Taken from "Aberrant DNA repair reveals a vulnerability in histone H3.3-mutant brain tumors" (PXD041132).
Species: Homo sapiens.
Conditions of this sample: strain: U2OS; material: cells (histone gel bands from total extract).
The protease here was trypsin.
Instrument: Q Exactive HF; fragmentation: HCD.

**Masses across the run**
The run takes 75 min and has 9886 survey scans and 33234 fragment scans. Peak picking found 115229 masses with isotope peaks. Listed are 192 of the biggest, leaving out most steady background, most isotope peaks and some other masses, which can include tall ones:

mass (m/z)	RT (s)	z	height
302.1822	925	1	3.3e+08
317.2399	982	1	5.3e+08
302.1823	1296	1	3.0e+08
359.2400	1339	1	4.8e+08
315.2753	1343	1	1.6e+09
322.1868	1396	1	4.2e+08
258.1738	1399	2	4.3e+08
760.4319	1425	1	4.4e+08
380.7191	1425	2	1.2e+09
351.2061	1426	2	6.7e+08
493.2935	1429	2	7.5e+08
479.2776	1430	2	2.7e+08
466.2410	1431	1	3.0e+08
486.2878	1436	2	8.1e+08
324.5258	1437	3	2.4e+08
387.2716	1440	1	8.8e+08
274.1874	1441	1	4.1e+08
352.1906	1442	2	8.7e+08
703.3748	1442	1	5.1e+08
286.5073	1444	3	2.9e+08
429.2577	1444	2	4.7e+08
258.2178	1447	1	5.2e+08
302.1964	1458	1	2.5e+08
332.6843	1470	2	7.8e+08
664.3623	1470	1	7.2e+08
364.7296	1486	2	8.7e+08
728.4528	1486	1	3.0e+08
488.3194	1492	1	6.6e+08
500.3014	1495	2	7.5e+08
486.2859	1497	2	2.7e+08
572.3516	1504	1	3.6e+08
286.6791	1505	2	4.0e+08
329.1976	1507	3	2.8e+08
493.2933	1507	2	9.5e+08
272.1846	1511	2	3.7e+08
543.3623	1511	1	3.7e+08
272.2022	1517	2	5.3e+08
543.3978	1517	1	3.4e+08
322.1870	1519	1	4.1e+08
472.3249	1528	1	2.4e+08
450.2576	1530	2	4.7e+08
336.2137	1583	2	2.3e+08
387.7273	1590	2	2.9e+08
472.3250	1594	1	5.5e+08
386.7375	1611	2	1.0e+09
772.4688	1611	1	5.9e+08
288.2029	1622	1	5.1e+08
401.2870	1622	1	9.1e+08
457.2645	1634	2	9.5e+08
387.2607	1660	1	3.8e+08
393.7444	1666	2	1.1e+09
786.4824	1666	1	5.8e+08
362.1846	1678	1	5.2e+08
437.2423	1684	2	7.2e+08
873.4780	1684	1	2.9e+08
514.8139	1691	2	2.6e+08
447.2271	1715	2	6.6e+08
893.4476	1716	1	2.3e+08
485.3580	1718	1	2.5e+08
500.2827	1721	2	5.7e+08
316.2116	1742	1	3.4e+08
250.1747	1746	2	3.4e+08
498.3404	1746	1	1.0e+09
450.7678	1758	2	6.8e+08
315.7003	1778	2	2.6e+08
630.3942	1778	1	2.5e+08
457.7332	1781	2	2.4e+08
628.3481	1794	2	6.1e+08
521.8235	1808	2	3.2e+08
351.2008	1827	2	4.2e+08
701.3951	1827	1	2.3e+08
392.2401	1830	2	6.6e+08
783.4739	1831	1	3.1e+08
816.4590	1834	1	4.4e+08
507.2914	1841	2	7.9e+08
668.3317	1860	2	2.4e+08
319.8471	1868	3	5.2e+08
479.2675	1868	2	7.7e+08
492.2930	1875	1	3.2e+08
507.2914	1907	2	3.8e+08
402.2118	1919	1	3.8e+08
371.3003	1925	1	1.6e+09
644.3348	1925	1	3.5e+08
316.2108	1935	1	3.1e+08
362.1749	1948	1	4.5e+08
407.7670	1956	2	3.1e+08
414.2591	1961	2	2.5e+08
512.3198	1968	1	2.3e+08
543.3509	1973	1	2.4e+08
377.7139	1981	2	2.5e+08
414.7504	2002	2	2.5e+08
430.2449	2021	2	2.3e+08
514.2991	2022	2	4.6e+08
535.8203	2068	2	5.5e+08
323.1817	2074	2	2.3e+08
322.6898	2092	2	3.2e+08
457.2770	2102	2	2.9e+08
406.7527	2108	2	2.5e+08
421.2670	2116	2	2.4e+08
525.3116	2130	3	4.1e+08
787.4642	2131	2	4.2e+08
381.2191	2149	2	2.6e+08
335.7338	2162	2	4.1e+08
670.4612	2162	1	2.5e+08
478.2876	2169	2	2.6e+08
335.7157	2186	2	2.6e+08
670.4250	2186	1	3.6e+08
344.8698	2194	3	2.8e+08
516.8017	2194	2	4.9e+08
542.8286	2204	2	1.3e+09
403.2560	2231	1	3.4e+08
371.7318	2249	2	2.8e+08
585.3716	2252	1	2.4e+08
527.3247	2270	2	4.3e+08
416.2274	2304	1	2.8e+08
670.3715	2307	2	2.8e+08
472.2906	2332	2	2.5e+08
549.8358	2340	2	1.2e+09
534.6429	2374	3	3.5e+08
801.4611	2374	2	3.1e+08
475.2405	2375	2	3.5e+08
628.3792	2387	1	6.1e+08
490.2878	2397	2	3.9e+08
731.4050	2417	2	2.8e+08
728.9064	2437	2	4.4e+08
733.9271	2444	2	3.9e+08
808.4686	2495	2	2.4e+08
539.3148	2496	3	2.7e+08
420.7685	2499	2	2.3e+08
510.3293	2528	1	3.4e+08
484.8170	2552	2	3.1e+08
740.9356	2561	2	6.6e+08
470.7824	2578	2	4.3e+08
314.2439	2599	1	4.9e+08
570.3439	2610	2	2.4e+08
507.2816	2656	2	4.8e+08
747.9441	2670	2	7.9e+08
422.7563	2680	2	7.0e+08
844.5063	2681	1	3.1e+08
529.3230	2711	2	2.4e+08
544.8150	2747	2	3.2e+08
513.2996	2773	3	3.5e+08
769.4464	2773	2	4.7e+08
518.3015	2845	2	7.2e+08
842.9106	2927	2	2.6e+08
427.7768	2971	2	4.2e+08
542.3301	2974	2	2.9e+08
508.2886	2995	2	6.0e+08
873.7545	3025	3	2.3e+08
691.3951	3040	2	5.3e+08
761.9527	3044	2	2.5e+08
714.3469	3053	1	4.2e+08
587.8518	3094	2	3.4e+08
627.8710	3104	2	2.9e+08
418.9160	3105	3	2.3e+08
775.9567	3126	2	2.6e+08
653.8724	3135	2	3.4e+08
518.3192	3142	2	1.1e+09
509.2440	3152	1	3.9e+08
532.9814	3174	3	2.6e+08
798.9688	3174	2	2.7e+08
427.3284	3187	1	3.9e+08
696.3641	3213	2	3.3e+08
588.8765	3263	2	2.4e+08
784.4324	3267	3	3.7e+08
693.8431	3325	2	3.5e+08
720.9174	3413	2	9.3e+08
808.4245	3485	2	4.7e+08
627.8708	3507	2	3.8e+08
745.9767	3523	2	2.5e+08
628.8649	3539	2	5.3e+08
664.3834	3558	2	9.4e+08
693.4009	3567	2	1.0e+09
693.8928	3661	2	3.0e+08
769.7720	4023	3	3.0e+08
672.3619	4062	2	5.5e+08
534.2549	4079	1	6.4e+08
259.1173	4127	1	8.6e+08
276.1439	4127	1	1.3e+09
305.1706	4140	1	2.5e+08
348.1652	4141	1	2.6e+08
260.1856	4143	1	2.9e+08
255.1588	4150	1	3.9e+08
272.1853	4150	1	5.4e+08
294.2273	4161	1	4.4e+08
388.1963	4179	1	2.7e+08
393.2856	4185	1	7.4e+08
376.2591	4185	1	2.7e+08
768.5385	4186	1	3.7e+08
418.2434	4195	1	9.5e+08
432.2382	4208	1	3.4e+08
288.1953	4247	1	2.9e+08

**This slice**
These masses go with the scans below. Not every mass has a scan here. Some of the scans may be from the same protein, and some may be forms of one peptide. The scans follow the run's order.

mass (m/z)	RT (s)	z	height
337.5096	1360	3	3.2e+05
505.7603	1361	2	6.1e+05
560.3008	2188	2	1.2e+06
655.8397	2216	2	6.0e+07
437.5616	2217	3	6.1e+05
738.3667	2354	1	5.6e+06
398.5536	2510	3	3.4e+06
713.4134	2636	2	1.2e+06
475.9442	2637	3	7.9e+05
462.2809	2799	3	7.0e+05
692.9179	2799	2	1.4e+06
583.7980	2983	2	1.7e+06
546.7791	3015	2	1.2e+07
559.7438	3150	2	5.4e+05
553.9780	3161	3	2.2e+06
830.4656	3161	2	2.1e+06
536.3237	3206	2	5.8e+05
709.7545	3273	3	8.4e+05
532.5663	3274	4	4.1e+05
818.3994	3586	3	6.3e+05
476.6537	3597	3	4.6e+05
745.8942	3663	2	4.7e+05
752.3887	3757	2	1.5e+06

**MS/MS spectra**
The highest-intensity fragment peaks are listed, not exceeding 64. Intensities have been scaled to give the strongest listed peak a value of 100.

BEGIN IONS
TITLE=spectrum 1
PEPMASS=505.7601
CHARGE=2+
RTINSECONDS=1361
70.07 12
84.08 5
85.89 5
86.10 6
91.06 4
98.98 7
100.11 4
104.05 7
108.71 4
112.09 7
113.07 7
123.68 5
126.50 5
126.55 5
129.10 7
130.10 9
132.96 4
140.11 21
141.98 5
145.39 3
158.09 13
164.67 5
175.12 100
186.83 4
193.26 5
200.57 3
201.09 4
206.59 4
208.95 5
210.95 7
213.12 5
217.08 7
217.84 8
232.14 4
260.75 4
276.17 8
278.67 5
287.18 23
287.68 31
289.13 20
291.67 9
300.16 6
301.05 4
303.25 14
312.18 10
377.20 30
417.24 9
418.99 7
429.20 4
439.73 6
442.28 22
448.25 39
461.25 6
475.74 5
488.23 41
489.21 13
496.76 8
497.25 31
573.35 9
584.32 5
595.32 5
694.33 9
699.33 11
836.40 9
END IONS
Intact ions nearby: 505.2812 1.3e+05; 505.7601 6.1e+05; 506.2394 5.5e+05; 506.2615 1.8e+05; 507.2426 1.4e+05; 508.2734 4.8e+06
Interpreted peaks:
m/z 175.12: y1
m/z 448.25: y6++
m/z 497.25: prec-NH3++
m/z 158.09: y1-NH3
m/z 699.33: b5
m/z 312.18: y2
m/z 694.33: y5-NH3
m/z 291.67: y4++
m/z 836.40: b6
m/z 496.76: prec-H2O++
m/z 112.09: imm. R-NH3
m/z 439.73: y6-NH3++
m/z 300.16: b2
m/z 429.20: b3
Interpretation: DK(+56.03)ENRHR
Confidence in the match: highly likely
From: Splicing factor U2AF 65 kDa subunit (U2AF2, P26368)

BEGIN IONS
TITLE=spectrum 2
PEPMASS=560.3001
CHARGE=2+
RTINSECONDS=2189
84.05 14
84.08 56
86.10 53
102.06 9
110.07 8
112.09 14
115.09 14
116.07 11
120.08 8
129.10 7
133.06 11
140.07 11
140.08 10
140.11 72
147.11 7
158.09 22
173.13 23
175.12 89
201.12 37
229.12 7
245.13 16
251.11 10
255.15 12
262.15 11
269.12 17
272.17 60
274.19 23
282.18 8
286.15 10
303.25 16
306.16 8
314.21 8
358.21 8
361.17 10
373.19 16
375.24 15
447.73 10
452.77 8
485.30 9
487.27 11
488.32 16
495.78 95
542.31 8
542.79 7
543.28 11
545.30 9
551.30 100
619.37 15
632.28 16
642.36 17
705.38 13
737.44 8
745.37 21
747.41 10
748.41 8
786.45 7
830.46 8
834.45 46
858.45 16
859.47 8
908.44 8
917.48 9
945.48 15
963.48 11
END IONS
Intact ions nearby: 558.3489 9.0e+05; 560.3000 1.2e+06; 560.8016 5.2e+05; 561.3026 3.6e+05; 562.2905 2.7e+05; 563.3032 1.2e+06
Interpreted peaks:
m/z 551.30: prec-H2O++
m/z 495.78: y8++
m/z 175.12: y1
m/z 86.10: imm. L/I
m/z 834.45: y7
m/z 201.12: int(LS)
m/z 173.13: int(LS-CO)
m/z 158.09: y1-NH3
m/z 745.37: b6
m/z 269.12: b2-NH3
m/z 858.45: b7
m/z 373.19: b3
m/z 488.32: y4
m/z 245.13: y2-NH3
m/z 632.28: b5
m/z 375.24: y3
m/z 619.37: y5
m/z 945.48: b8
m/z 84.05: imm. E-H2O
m/z 112.09: imm. R-NH3
m/z 262.15: y2
m/z 487.27: y8-NH3++
m/z 286.15: b2
m/z 747.41: y6
m/z 102.06: a1
m/z 830.46: a7
m/z 358.21: y3-NH3
Interpretation: ERSQMLLSR
Confidence in the match: almost certain
From: Protein NipSnap homolog 1 (NIPSNAP1, Q9BPW8)

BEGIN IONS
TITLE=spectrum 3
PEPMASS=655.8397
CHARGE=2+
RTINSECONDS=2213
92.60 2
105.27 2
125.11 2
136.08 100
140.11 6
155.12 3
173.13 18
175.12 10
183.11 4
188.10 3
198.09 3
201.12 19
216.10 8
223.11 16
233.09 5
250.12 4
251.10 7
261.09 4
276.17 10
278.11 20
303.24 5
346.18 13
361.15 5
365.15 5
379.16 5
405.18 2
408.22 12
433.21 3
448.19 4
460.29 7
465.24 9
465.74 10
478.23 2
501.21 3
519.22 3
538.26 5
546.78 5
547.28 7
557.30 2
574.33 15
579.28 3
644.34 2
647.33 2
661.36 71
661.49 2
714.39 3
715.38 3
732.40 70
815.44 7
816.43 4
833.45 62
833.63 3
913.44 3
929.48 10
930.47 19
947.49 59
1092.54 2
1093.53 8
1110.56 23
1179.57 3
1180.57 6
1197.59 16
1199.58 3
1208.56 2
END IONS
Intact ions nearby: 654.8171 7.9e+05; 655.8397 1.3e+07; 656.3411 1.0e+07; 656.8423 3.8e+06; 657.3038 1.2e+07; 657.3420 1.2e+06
Interpreted peaks:
m/z 136.08: imm. Y
m/z 661.36: y5
m/z 732.40: y6
m/z 833.45: y7
m/z 947.49: y8
m/z 1110.56: y9
m/z 278.11: int(YN)
m/z 201.12: b2
m/z 930.47: y8-NH3
m/z 173.13: a2
m/z 1197.59: y10
m/z 223.11: int(SY-CO)
m/z 574.33: y4
m/z 346.18: b3-H2O
m/z 408.22: y7-H2O++
m/z 175.12: y1
m/z 929.48: y8-H2O
m/z 465.74: y8-NH3++
m/z 276.17: y2
m/z 465.24: y8-H2O++
m/z 1093.53: y9-NH3
m/z 216.10: int(NT)
m/z 251.10: int(SY)
m/z 815.44: y7-H2O
m/z 460.29: y3
m/z 1180.57: y10-NH3
m/z 233.09: int(SY-H2O)
m/z 379.16: int(YNT)
m/z 365.15: int(SYN)
m/z 361.15: int(YNT-H2O)
m/z 546.78: y9-H2O++
m/z 250.12: int(YN-CO)
m/z 816.43: y7-NH3
m/z 183.11: b2-H2O
m/z 198.09: int(NT-H2O)
m/z 188.10: int(NT-CO)
m/z 579.28: b5
m/z 714.39: y6-H2O
m/z 1179.57: y10-H2O
m/z 715.38: y6-NH3
m/z 647.33: prec-NH3++
m/z 1092.54: y9-H2O
m/z 644.34: y5-NH3
m/z 557.30: y4-NH3
m/z 478.23: b4
Interpretation: LSYNTASNK(+56.03)TR
Confidence in the match: highly likely
From: Large ribosomal subunit protein eL34 (RPL34, P49207)

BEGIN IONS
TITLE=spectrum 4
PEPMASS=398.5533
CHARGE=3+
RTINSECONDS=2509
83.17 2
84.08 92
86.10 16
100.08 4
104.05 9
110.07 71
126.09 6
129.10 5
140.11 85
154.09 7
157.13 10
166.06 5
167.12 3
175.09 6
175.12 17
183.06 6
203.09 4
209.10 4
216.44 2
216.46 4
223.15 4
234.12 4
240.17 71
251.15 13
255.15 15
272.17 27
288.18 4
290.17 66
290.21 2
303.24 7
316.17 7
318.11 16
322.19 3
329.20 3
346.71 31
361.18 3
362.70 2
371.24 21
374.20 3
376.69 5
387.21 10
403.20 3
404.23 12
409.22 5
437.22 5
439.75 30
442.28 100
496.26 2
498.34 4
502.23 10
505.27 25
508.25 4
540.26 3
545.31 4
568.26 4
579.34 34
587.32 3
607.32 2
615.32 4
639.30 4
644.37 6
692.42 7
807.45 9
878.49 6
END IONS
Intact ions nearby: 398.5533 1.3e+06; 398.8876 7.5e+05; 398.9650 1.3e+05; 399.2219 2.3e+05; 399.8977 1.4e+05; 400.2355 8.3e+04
Interpreted peaks:
m/z 442.28: y4
m/z 110.07: imm. H
m/z 290.17: y5++
m/z 579.34: y5
m/z 346.71: y6++
m/z 439.75: y8++
m/z 272.17: y2
m/z 505.27: y9++
m/z 371.24: y3
m/z 175.12: y1
m/z 318.11: int(MAD)
m/z 86.10: imm. L/I
m/z 255.15: y2-NH3
m/z 251.15: int(LH)
m/z 404.23: y7++
m/z 387.21: b3
m/z 157.13: a1
m/z 502.23: b4
m/z 807.45: y7
m/z 104.05: imm. M
m/z 316.17: b2
m/z 692.42: y6
m/z 878.49: y8
m/z 175.09: int(MA-CO)
m/z 437.22: int(ADLH)
m/z 376.69: b6++
m/z 209.10: int(HA)
m/z 288.18: a2
m/z 615.32: b5
m/z 203.09: int(MA)
m/z 223.15: int(LH-CO)
m/z 587.32: a5
m/z 403.20: b7-H2O++
m/z 322.19: int(LHA)
Interpretation: K(+56.03)MADLHAVPR
Confidence in the match: more likely than not
Other possibilities: (+56.03)-KMADLHAVPR (less likely)
From: Dihydropyrimidinase-related protein 3 (DPYSL3, Q14195)

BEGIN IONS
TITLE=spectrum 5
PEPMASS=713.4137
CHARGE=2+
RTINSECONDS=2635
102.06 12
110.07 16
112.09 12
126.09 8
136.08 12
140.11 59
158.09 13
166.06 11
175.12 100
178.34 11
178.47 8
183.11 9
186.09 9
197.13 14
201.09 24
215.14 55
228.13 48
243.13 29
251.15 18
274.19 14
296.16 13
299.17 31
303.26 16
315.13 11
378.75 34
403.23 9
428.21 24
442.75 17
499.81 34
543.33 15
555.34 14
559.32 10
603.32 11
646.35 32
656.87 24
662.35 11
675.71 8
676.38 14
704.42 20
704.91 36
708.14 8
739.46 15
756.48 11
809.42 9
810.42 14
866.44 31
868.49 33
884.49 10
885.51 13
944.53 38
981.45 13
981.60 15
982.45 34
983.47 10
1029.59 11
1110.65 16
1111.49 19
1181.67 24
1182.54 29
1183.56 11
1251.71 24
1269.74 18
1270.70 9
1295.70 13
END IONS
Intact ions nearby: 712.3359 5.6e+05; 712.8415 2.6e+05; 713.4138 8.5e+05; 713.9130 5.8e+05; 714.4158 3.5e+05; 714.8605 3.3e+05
Interpreted peaks:
m/z 175.12: y1
m/z 215.14: int(EI-CO)
m/z 228.13: b2
m/z 704.91: prec-NH3++
m/z 378.75: y5++
m/z 499.81: y7++
m/z 868.49: y6-NH3
m/z 299.17: b3
m/z 243.13: int(EI)
m/z 428.21: b4
m/z 1251.71: b10
m/z 1181.67: y9-NH3
m/z 201.09: int(AE)
m/z 656.87: y10++
m/z 704.42: prec-H2O++
m/z 981.60: y7-NH3
m/z 739.46: y5-NH3
m/z 555.34: y4-NH3
m/z 1295.70: y10-NH3
m/z 158.09: y1-NH3
m/z 112.09: imm. R-NH3
m/z 102.06: imm. E
m/z 315.13: int(NAE)
m/z 756.48: y5
m/z 186.09: int(NA)
Interpretation: INAEIEK(+56.03)QLRR
Confidence in the match: highly likely
From: Guanine nucleotide-binding protein subunit alpha-11 (GNA11, P29992)

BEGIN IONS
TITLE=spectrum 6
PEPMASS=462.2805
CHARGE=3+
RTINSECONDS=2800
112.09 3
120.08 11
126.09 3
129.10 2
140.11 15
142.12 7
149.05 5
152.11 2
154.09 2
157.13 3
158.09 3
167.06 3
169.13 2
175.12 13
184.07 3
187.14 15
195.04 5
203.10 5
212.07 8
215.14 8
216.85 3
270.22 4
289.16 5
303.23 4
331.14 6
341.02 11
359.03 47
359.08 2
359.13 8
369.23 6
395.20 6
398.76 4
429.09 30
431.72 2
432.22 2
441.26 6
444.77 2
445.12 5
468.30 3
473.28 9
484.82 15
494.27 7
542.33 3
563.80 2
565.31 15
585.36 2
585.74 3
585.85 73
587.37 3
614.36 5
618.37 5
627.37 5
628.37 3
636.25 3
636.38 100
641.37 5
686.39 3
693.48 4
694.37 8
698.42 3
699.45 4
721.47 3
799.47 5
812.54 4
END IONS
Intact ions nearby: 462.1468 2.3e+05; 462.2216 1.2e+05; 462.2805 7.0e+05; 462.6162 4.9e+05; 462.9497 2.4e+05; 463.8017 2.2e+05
Interpreted peaks:
m/z 636.38: y11++
m/z 585.85: y10++
m/z 187.14: a2
m/z 484.82: y8++
m/z 175.12: y1
m/z 473.28: y4
m/z 215.14: b2
m/z 289.16: y3
m/z 799.47: b7
m/z 627.37: y11-H2O++
m/z 699.45: y6
m/z 812.54: y7
m/z 686.39: b6
m/z 542.33: y9++
m/z 158.09: y1-NH3
m/z 112.09: imm. R-NH3
Interpretation: ITSDRLLIK(+56.03)GGR
Confidence in the match: highly likely
From: Dihydropyrimidinase-related protein 3 (DPYSL3, Q14195) (or a close relative)

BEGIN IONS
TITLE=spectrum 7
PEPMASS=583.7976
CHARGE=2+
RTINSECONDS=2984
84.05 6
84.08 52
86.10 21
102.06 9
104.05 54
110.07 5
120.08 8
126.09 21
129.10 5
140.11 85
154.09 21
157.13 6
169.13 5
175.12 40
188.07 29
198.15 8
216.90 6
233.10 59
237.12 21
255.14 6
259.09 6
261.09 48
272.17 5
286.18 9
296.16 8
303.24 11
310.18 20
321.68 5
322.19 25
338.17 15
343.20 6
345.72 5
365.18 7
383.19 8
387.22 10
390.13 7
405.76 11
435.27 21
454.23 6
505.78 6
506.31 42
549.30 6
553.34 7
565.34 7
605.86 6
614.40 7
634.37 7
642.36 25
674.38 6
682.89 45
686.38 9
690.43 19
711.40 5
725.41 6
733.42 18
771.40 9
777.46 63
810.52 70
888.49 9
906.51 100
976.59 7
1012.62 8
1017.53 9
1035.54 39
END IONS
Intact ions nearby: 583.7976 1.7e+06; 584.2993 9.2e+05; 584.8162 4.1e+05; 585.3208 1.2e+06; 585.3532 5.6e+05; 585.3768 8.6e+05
Interpreted peaks:
m/z 906.51: y7
m/z 777.46: y6
m/z 233.10: a2
m/z 104.05: imm. M
m/z 261.09: b2
m/z 506.31: y4
m/z 175.12: y1
m/z 1035.54: y8
m/z 322.19: y2
m/z 86.10: imm. L/I
m/z 435.27: y3
m/z 690.43: y5
m/z 888.49: y7-H2O
m/z 1017.53: y8-H2O
m/z 102.06: imm. E
m/z 120.08: imm. F
m/z 390.13: b3
m/z 343.20: int(SK(+56.03)A)
m/z 259.09: int(EE)
m/z 84.05: imm. E-H2O
m/z 345.72: y5++
Interpretation: MEESK(+56.03)ALFR
Confidence in the match: highly likely
From: Guanine nucleotide-binding protein subunit alpha-11 (GNA11, P29992) (or a close relative)

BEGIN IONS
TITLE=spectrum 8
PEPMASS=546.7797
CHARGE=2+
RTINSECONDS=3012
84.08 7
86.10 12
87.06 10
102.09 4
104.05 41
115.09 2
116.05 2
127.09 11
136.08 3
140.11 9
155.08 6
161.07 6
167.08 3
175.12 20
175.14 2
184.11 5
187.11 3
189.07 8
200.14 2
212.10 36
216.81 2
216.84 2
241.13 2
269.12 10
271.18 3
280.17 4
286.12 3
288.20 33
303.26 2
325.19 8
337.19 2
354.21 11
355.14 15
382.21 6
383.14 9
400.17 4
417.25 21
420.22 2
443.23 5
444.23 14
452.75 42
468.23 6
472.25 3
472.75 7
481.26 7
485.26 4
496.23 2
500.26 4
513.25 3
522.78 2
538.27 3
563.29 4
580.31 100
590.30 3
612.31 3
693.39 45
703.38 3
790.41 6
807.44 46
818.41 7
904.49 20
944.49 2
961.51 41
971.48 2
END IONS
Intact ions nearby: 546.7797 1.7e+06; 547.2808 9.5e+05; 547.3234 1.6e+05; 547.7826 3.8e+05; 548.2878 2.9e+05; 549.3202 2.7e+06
Interpreted peaks:
m/z 580.31: y4
m/z 807.44: y6
m/z 693.39: y5
m/z 452.75: y7++
m/z 961.51: y8
m/z 104.05: imm. M
m/z 212.10: int(PN)
m/z 288.20: y2
m/z 417.25: y3
m/z 904.49: y7
m/z 175.12: y1
m/z 444.23: y7-NH3++
m/z 86.10: imm. L/I
m/z 127.09: int(GP-CO)
m/z 269.12: int(GPN)
m/z 87.06: imm. N
m/z 383.14: b4-NH3
m/z 325.19: int(PNI)
m/z 189.07: b2
m/z 472.75: y8-NH3++
m/z 481.26: y8++
m/z 161.07: a2
m/z 790.41: y6-NH3
m/z 155.08: int(GP)
m/z 382.21: int(GPNI)
m/z 184.11: int(PN-CO)
m/z 400.17: b4
m/z 485.26: a5
m/z 563.29: y4-NH3
m/z 286.12: b3
m/z 271.18: y2-NH3
m/z 513.25: b5
m/z 538.27: prec-NH3++
m/z 472.25: y8-H2O++
m/z 136.08: imm. Y
m/z 496.23: b5-NH3
m/z 944.49: y8-NH3
Interpretation: MGPNIYELR
Confidence in the match: almost certain
From: Protein NipSnap homolog 1 (NIPSNAP1, Q9BPW8)

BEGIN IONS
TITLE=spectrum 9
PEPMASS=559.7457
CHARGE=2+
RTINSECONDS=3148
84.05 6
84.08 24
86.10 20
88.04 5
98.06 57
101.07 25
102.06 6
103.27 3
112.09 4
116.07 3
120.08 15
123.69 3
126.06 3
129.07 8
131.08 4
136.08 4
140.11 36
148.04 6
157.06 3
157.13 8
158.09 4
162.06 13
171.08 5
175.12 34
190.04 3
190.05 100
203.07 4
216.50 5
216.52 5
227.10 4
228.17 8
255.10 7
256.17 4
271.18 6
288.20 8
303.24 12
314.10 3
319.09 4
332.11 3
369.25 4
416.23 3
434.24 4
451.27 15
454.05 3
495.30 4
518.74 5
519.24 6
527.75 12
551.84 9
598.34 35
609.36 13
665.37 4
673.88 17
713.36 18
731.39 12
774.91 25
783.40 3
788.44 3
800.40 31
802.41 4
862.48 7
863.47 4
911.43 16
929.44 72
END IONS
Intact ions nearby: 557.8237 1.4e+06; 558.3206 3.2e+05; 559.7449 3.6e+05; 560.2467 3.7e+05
Interpreted peaks:
m/z 190.05: b1
m/z 929.44: y7
m/z 598.34: y4
m/z 175.12: y1
m/z 800.40: y6
m/z 86.10: imm. L/I
m/z 713.36: y5
m/z 911.43: y7-H2O
m/z 451.27: y3
m/z 120.08: imm. F
m/z 162.06: a1
m/z 527.75: prec-CH4SO++
m/z 288.20: y2
m/z 255.10: b2-CH4SO
m/z 102.06: imm. E
m/z 84.05: imm. E-H2O
m/z 271.18: y2-NH3
m/z 88.04: imm. D
m/z 158.09: y1-NH3
m/z 112.09: imm. R-NH3
m/z 203.07: int(SD)
m/z 136.08: imm. Y
m/z 319.09: b2
m/z 434.24: y3-NH3
m/z 332.11: int(ESD)
m/z 314.10: int(ESD-H2O)
Interpretation: (+42.01)-M(+15.99)ESDFYLR
Confidence in the match: almost certain
From: Protein mago nashi homolog (MAGOH, P61326)

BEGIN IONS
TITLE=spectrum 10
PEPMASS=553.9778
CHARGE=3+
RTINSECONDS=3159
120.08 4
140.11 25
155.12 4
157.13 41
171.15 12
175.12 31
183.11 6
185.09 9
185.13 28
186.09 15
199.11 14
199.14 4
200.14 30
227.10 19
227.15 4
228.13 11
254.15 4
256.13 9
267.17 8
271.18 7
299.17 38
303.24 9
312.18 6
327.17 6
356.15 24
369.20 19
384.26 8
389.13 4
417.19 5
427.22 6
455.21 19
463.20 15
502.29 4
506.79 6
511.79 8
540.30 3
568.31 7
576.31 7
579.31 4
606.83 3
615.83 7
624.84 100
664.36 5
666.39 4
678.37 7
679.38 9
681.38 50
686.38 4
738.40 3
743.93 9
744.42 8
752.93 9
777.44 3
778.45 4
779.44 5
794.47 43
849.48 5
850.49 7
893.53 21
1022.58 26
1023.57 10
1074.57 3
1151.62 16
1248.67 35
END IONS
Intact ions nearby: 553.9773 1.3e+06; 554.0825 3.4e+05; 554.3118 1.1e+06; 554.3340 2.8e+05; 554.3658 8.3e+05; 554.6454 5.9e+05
Interpreted peaks:
m/z 624.84: y10++
m/z 681.38: y5
m/z 794.47: y6
m/z 157.13: a2
m/z 299.17: b3
m/z 1248.67: y10
m/z 175.12: y1
m/z 200.14: int(NL-CO)
m/z 185.13: b2
m/z 1022.58: y8
m/z 356.15: int(PEE)
m/z 893.53: y7
m/z 369.20: y3
m/z 455.21: int(PEEV)
m/z 227.10: int(PE)
m/z 1151.62: y9
m/z 186.09: int(AN)
m/z 199.11: int(PE-CO)
m/z 228.13: int(NL)
m/z 511.79: y8++
m/z 271.18: a3
m/z 615.83: y10-H2O++
m/z 576.31: y9++
m/z 312.18: y2
m/z 664.36: y5-NH3
m/z 738.40: y12++
m/z 777.44: y6-NH3
Interpretation: LANLPEEVIQK(+56.03)GHR
Confidence in the match: highly likely
From: DNA mismatch repair protein Msh6 (MSH6, P52701)

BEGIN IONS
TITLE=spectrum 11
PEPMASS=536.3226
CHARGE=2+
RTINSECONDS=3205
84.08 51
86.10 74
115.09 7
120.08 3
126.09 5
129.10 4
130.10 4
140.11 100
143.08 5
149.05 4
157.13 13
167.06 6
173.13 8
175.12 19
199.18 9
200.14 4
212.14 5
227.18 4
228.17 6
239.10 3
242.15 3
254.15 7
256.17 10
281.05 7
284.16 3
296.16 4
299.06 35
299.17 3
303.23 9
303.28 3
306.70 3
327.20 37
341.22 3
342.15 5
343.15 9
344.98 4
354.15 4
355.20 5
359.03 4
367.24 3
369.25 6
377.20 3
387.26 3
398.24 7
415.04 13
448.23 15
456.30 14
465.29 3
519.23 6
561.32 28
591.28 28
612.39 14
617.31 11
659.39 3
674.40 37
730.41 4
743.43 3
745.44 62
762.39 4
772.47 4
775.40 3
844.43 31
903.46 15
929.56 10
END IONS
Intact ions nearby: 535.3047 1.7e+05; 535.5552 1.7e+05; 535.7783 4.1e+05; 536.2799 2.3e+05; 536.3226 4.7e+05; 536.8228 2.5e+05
Interpreted peaks:
m/z 86.10: imm. L/I
m/z 745.44: y7
m/z 327.20: b3
m/z 674.40: y6
m/z 561.32: y5
m/z 175.12: y1
m/z 448.23: y4
m/z 929.56: y8
m/z 256.17: b5++
m/z 398.24: b4
m/z 115.09: a2
m/z 369.25: int(K(+56.03)AL)
m/z 143.08: b2
m/z 377.20: y3
m/z 465.29: y8++
Interpretation: AAK(+56.03)ALLAMAR
Confidence in the match: highly likely
From: AT-rich interactive domain-containing protein 1B (ARID1B, Q8NFD5)

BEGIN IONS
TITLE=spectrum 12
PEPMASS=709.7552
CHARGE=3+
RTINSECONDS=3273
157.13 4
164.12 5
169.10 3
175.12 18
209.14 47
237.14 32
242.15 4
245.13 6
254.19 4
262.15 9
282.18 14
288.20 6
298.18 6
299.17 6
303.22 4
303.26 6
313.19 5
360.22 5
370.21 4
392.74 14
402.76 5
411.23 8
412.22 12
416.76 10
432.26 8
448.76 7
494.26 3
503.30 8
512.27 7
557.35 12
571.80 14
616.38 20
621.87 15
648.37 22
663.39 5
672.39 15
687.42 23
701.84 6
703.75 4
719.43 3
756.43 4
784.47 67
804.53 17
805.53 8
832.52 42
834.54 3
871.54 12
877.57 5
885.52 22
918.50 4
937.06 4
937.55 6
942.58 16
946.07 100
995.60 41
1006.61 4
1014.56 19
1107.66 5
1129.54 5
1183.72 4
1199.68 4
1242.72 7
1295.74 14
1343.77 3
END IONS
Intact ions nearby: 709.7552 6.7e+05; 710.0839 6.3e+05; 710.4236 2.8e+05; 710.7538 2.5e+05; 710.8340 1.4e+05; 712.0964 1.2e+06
Interpreted peaks:
m/z 946.07: y17++
m/z 784.47: y7
m/z 209.14: a2
m/z 832.52: b8
m/z 995.60: y18++
m/z 237.14: b2
m/z 687.42: y6
m/z 885.52: y8
m/z 648.37: y11++
m/z 616.38: y5
m/z 1014.56: y9
m/z 175.12: y1
m/z 621.87: b11++
m/z 672.39: b12++
m/z 392.74: y7++
m/z 1295.74: y11
m/z 282.18: int(PK(+56.03))
m/z 557.35: b10++
m/z 416.76: b8++
m/z 411.23: int(PK(+56.03)E)
m/z 503.30: y4
m/z 512.27: int(PK(+56.03)ET)
m/z 937.55: y17-NH3++
m/z 663.39: b12-H2O++
m/z 360.22: b7++
m/z 254.19: int(PK(+56.03)-CO)
m/z 703.75: prec-H2O+++
m/z 937.06: y17-H2O++
m/z 719.43: b7
m/z 1343.77: b12
m/z 169.10: int(PA)
Interpretation: HVGLRVGIPK(+56.03)ETPALTINR
Confidence in the match: highly likely
From: 3-ketoacyl-CoA thiolase, mitochondrial (ACAA2, P42765)

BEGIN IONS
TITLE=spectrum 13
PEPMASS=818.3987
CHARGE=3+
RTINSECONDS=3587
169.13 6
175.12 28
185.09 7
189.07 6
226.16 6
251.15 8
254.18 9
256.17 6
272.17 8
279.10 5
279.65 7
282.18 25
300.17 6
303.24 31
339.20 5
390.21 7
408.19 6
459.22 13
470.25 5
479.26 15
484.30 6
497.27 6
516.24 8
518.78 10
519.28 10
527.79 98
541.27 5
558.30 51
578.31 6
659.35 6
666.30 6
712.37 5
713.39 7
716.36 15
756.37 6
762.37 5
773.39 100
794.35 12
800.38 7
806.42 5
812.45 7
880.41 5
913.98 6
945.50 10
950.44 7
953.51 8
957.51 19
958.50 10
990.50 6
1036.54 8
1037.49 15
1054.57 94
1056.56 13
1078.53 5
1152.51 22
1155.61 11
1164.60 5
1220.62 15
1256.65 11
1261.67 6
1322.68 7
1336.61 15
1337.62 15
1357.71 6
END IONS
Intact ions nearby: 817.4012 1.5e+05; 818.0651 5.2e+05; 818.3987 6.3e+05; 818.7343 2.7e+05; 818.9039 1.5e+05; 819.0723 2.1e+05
Interpreted peaks:
m/z 773.39: y9
m/z 527.79: y11++
m/z 1054.57: y11
m/z 558.30: y6
m/z 175.12: y1
m/z 282.18: int(PK(+56.03))
m/z 957.51: y10
m/z 479.26: y10++
m/z 716.36: y8
m/z 459.22: int(PVFD)
m/z 1256.65: y13
m/z 1155.61: y12
m/z 519.28: y11-NH3++
m/z 518.78: y11-H2O++
m/z 254.18: int(PK(+56.03)-CO)
m/z 1036.54: y11-H2O
m/z 390.21: y4
m/z 279.65: y6++
m/z 497.27: int(PK(+56.03)GGT)
m/z 578.31: y12++
m/z 1357.71: y14
m/z 659.35: y7
m/z 189.07: b2
m/z 756.37: y9-NH3
m/z 279.10: int(YD)
m/z 541.27: y6-NH3
m/z 339.20: int(PK(+56.03)G)
m/z 470.25: y10-H2O++
Interpretation: GMYDGPVFDLTTTPK(+56.03)GGTPAGSAR picked at isotope +1
Confidence in the match: highly likely
From: Dihydropyrimidinase-related protein 3 (DPYSL3, Q14195)

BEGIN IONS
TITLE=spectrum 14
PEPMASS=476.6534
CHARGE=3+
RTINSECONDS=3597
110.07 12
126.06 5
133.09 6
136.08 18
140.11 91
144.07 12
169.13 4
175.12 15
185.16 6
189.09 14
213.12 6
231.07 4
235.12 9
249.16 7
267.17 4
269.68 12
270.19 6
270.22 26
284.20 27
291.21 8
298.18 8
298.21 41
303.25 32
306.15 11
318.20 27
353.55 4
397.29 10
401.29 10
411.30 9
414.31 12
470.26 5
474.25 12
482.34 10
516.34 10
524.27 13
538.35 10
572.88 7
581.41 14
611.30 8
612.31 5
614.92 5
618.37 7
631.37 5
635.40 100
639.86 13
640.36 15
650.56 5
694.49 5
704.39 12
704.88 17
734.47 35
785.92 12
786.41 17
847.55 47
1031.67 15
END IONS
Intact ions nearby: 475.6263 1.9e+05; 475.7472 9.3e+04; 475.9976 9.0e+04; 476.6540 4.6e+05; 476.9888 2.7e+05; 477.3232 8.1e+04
Interpreted peaks:
m/z 635.40: y5
m/z 847.55: y7
m/z 298.21: int(K(+56.03)L)
m/z 734.47: y6
m/z 284.20: b2
m/z 318.20: y5++
m/z 270.22: int(K(+56.03)L-CO)
m/z 1031.67: y8
m/z 175.12: y1
m/z 581.41: b4
m/z 110.07: imm. H
m/z 269.68: y4++
m/z 516.34: y8++
m/z 397.29: b3
m/z 538.35: y4
m/z 482.34: int(K(+56.03)LK(+56.03))
m/z 401.29: y3
m/z 235.12: int(PH)
m/z 411.30: int(LK(+56.03)I)
m/z 291.21: b4++
m/z 572.88: y9++
m/z 618.37: y5-NH3
m/z 694.49: b5
m/z 267.17: b2-NH3
Interpretation: VK(+56.03)LK(+56.03)IVPHLLR
Confidence in the match: more likely than not
From: Proteasome adapter and scaffold protein ECM29 (ECPAS, Q5VYK3), if the peptide is right

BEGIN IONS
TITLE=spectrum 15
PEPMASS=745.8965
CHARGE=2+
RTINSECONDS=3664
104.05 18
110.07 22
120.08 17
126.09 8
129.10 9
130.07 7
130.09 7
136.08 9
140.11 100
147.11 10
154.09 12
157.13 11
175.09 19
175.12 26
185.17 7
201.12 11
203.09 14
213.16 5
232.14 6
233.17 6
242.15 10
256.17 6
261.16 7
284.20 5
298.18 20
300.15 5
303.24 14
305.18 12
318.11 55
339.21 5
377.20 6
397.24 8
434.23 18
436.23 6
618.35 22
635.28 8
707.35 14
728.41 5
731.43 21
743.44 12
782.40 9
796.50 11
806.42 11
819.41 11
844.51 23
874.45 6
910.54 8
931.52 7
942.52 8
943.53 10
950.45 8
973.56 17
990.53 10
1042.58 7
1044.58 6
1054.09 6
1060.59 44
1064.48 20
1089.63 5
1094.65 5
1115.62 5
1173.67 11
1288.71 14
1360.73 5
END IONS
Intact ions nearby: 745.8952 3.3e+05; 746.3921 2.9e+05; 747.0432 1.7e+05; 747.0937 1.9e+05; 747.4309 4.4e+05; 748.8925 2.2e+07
Interpreted peaks:
m/z 318.11: b3
m/z 1060.59: y9
m/z 844.51: y7
m/z 618.35: y5
m/z 731.43: y6
m/z 175.09: a2
m/z 434.23: y4
m/z 104.05: imm. M
m/z 973.56: y8
m/z 1288.71: y11
m/z 203.09: b2
m/z 305.18: y3
m/z 1173.67: y10
m/z 147.11: y1
m/z 129.10: y1-H2O
m/z 1042.58: y9-H2O
m/z 130.09: y1-NH3
m/z 300.15: int(ADL)
Interpretation: MADLSELLK(+56.03)EGTK
Confidence in the match: highly likely
From: Heme oxygenase 2 (HMOX2, P30519)

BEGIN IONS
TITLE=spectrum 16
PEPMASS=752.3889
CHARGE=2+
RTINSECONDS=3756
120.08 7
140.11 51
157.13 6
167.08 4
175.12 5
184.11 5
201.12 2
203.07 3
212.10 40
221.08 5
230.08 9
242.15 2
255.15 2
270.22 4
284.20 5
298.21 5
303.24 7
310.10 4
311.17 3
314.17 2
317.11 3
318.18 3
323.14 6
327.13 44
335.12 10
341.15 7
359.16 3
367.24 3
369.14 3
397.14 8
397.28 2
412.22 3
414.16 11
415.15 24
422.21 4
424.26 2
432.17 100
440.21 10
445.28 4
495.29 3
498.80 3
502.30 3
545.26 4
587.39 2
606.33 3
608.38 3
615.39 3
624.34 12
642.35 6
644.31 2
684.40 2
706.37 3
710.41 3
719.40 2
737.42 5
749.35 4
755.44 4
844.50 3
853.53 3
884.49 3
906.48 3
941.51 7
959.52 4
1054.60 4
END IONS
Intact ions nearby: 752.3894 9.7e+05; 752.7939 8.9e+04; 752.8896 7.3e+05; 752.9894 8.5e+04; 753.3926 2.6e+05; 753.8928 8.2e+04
Interpreted peaks:
m/z 432.17: y4
m/z 327.13: int(PND)
m/z 212.10: int(PN)
m/z 415.15: y4-NH3
m/z 624.34: b6-H2O
m/z 414.16: y4-H2O
m/z 440.21: b5-H2O
m/z 335.12: y3
m/z 230.08: int(ND)
m/z 341.15: b4-H2O
m/z 941.51: b9-H2O
m/z 120.08: imm. F
m/z 642.35: b6
m/z 284.20: int(VK(+56.03))
m/z 298.21: int(K(+56.03)L)
m/z 221.08: y2
m/z 737.42: b7-H2O
m/z 184.11: int(PN-CO)
m/z 749.35: y7
m/z 755.44: b7
m/z 270.22: int(K(+56.03)L-CO)
m/z 1054.60: b10-H2O
m/z 545.26: y5
m/z 959.52: b9
m/z 445.28: int(K(+56.03)LF)
m/z 203.07: y2-H2O
m/z 317.11: y3-H2O
m/z 359.16: b4
m/z 502.30: int(K(+56.03)LFG)
m/z 318.18: int(LFG)
m/z 884.49: b8-H2O
m/z 201.12: int(TV)
m/z 397.28: int(VK(+56.03)L)
Interpretation: EAGTVK(+56.03)LFGLPNDS
Confidence in the match: highly likely
From: THO complex subunit 3 (THOC3, Q96J01)

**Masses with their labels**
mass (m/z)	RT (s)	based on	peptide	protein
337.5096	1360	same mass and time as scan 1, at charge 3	DK(+56.03)ENRHR	U2AF2
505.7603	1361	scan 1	DK(+56.03)ENRHR	U2AF2
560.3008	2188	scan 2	ERSQMLLSR	NIPSNAP1
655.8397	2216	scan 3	LSYNTASNK(+56.03)TR	RPL34
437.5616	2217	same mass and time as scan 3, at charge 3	LSYNTASNK(+56.03)TR	RPL34
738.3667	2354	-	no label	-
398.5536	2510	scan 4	K(+56.03)MADLHAVPR (site uncertain)	DPYSL3
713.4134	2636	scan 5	INAEIEK(+56.03)QLRR	GNA11
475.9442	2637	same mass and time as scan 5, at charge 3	INAEIEK(+56.03)QLRR	GNA11
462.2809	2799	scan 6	ITSDRLLIK(+56.03)GGR	DPYSL3 (or a close relative)
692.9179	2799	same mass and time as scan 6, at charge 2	ITSDRLLIK(+56.03)GGR	DPYSL3 (or a close relative)
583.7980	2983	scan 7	MEESK(+56.03)ALFR	GNA11 (or a close relative)
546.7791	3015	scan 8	MGPNIYELR	NIPSNAP1
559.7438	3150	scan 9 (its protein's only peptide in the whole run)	(+42.01)-M(+15.99)ESDFYLR	MAGOH (rests on one peptide)
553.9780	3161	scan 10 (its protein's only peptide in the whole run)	LANLPEEVIQK(+56.03)GHR	MSH6 (rests on one peptide)
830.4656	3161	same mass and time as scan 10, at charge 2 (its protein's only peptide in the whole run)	LANLPEEVIQK(+56.03)GHR	MSH6 (rests on one peptide)
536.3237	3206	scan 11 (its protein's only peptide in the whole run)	AAK(+56.03)ALLAMAR	ARID1B (rests on one peptide)
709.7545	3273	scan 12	HVGLRVGIPK(+56.03)ETPALTINR	ACAA2
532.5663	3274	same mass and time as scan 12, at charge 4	HVGLRVGIPK(+56.03)ETPALTINR	ACAA2
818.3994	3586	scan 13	GMYDGPVFDLTTTPK(+56.03)GGTPAGSAR picked at isotope +1	DPYSL3
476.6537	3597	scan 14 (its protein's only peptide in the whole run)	VK(+56.03)LK(+56.03)IVPHLLR (uncertain)	ECPAS, if the peptide is right (rests on one peptide)
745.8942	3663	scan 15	MADLSELLK(+56.03)EGTK	HMOX2
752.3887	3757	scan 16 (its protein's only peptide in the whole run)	EAGTVK(+56.03)LFGLPNDS	THOC3 (rests on one peptide)

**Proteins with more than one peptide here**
- Scans 2 and 8: 2 peptides of Protein NipSnap homolog 1 (NIPSNAP1, Q9BPW8). These scans cover residues 154-162 and 180-188 of its 284 residues.
- Scans 4, 6 and 13: 3 peptides of Dihydropyrimidinase-related protein 3 (DPYSL3, Q14195). These scans cover residues 12-23 and 487-520 of its 570 residues. 1 of the peptides could also come from a close relative.
- Scans 5 and 7: 2 peptides of Guanine nucleotide-binding protein subunit alpha-11 (GNA11, P29992). These scans cover residues 21-31 and 248-256 of its 359 residues. 1 of the peptides could also come from a close relative.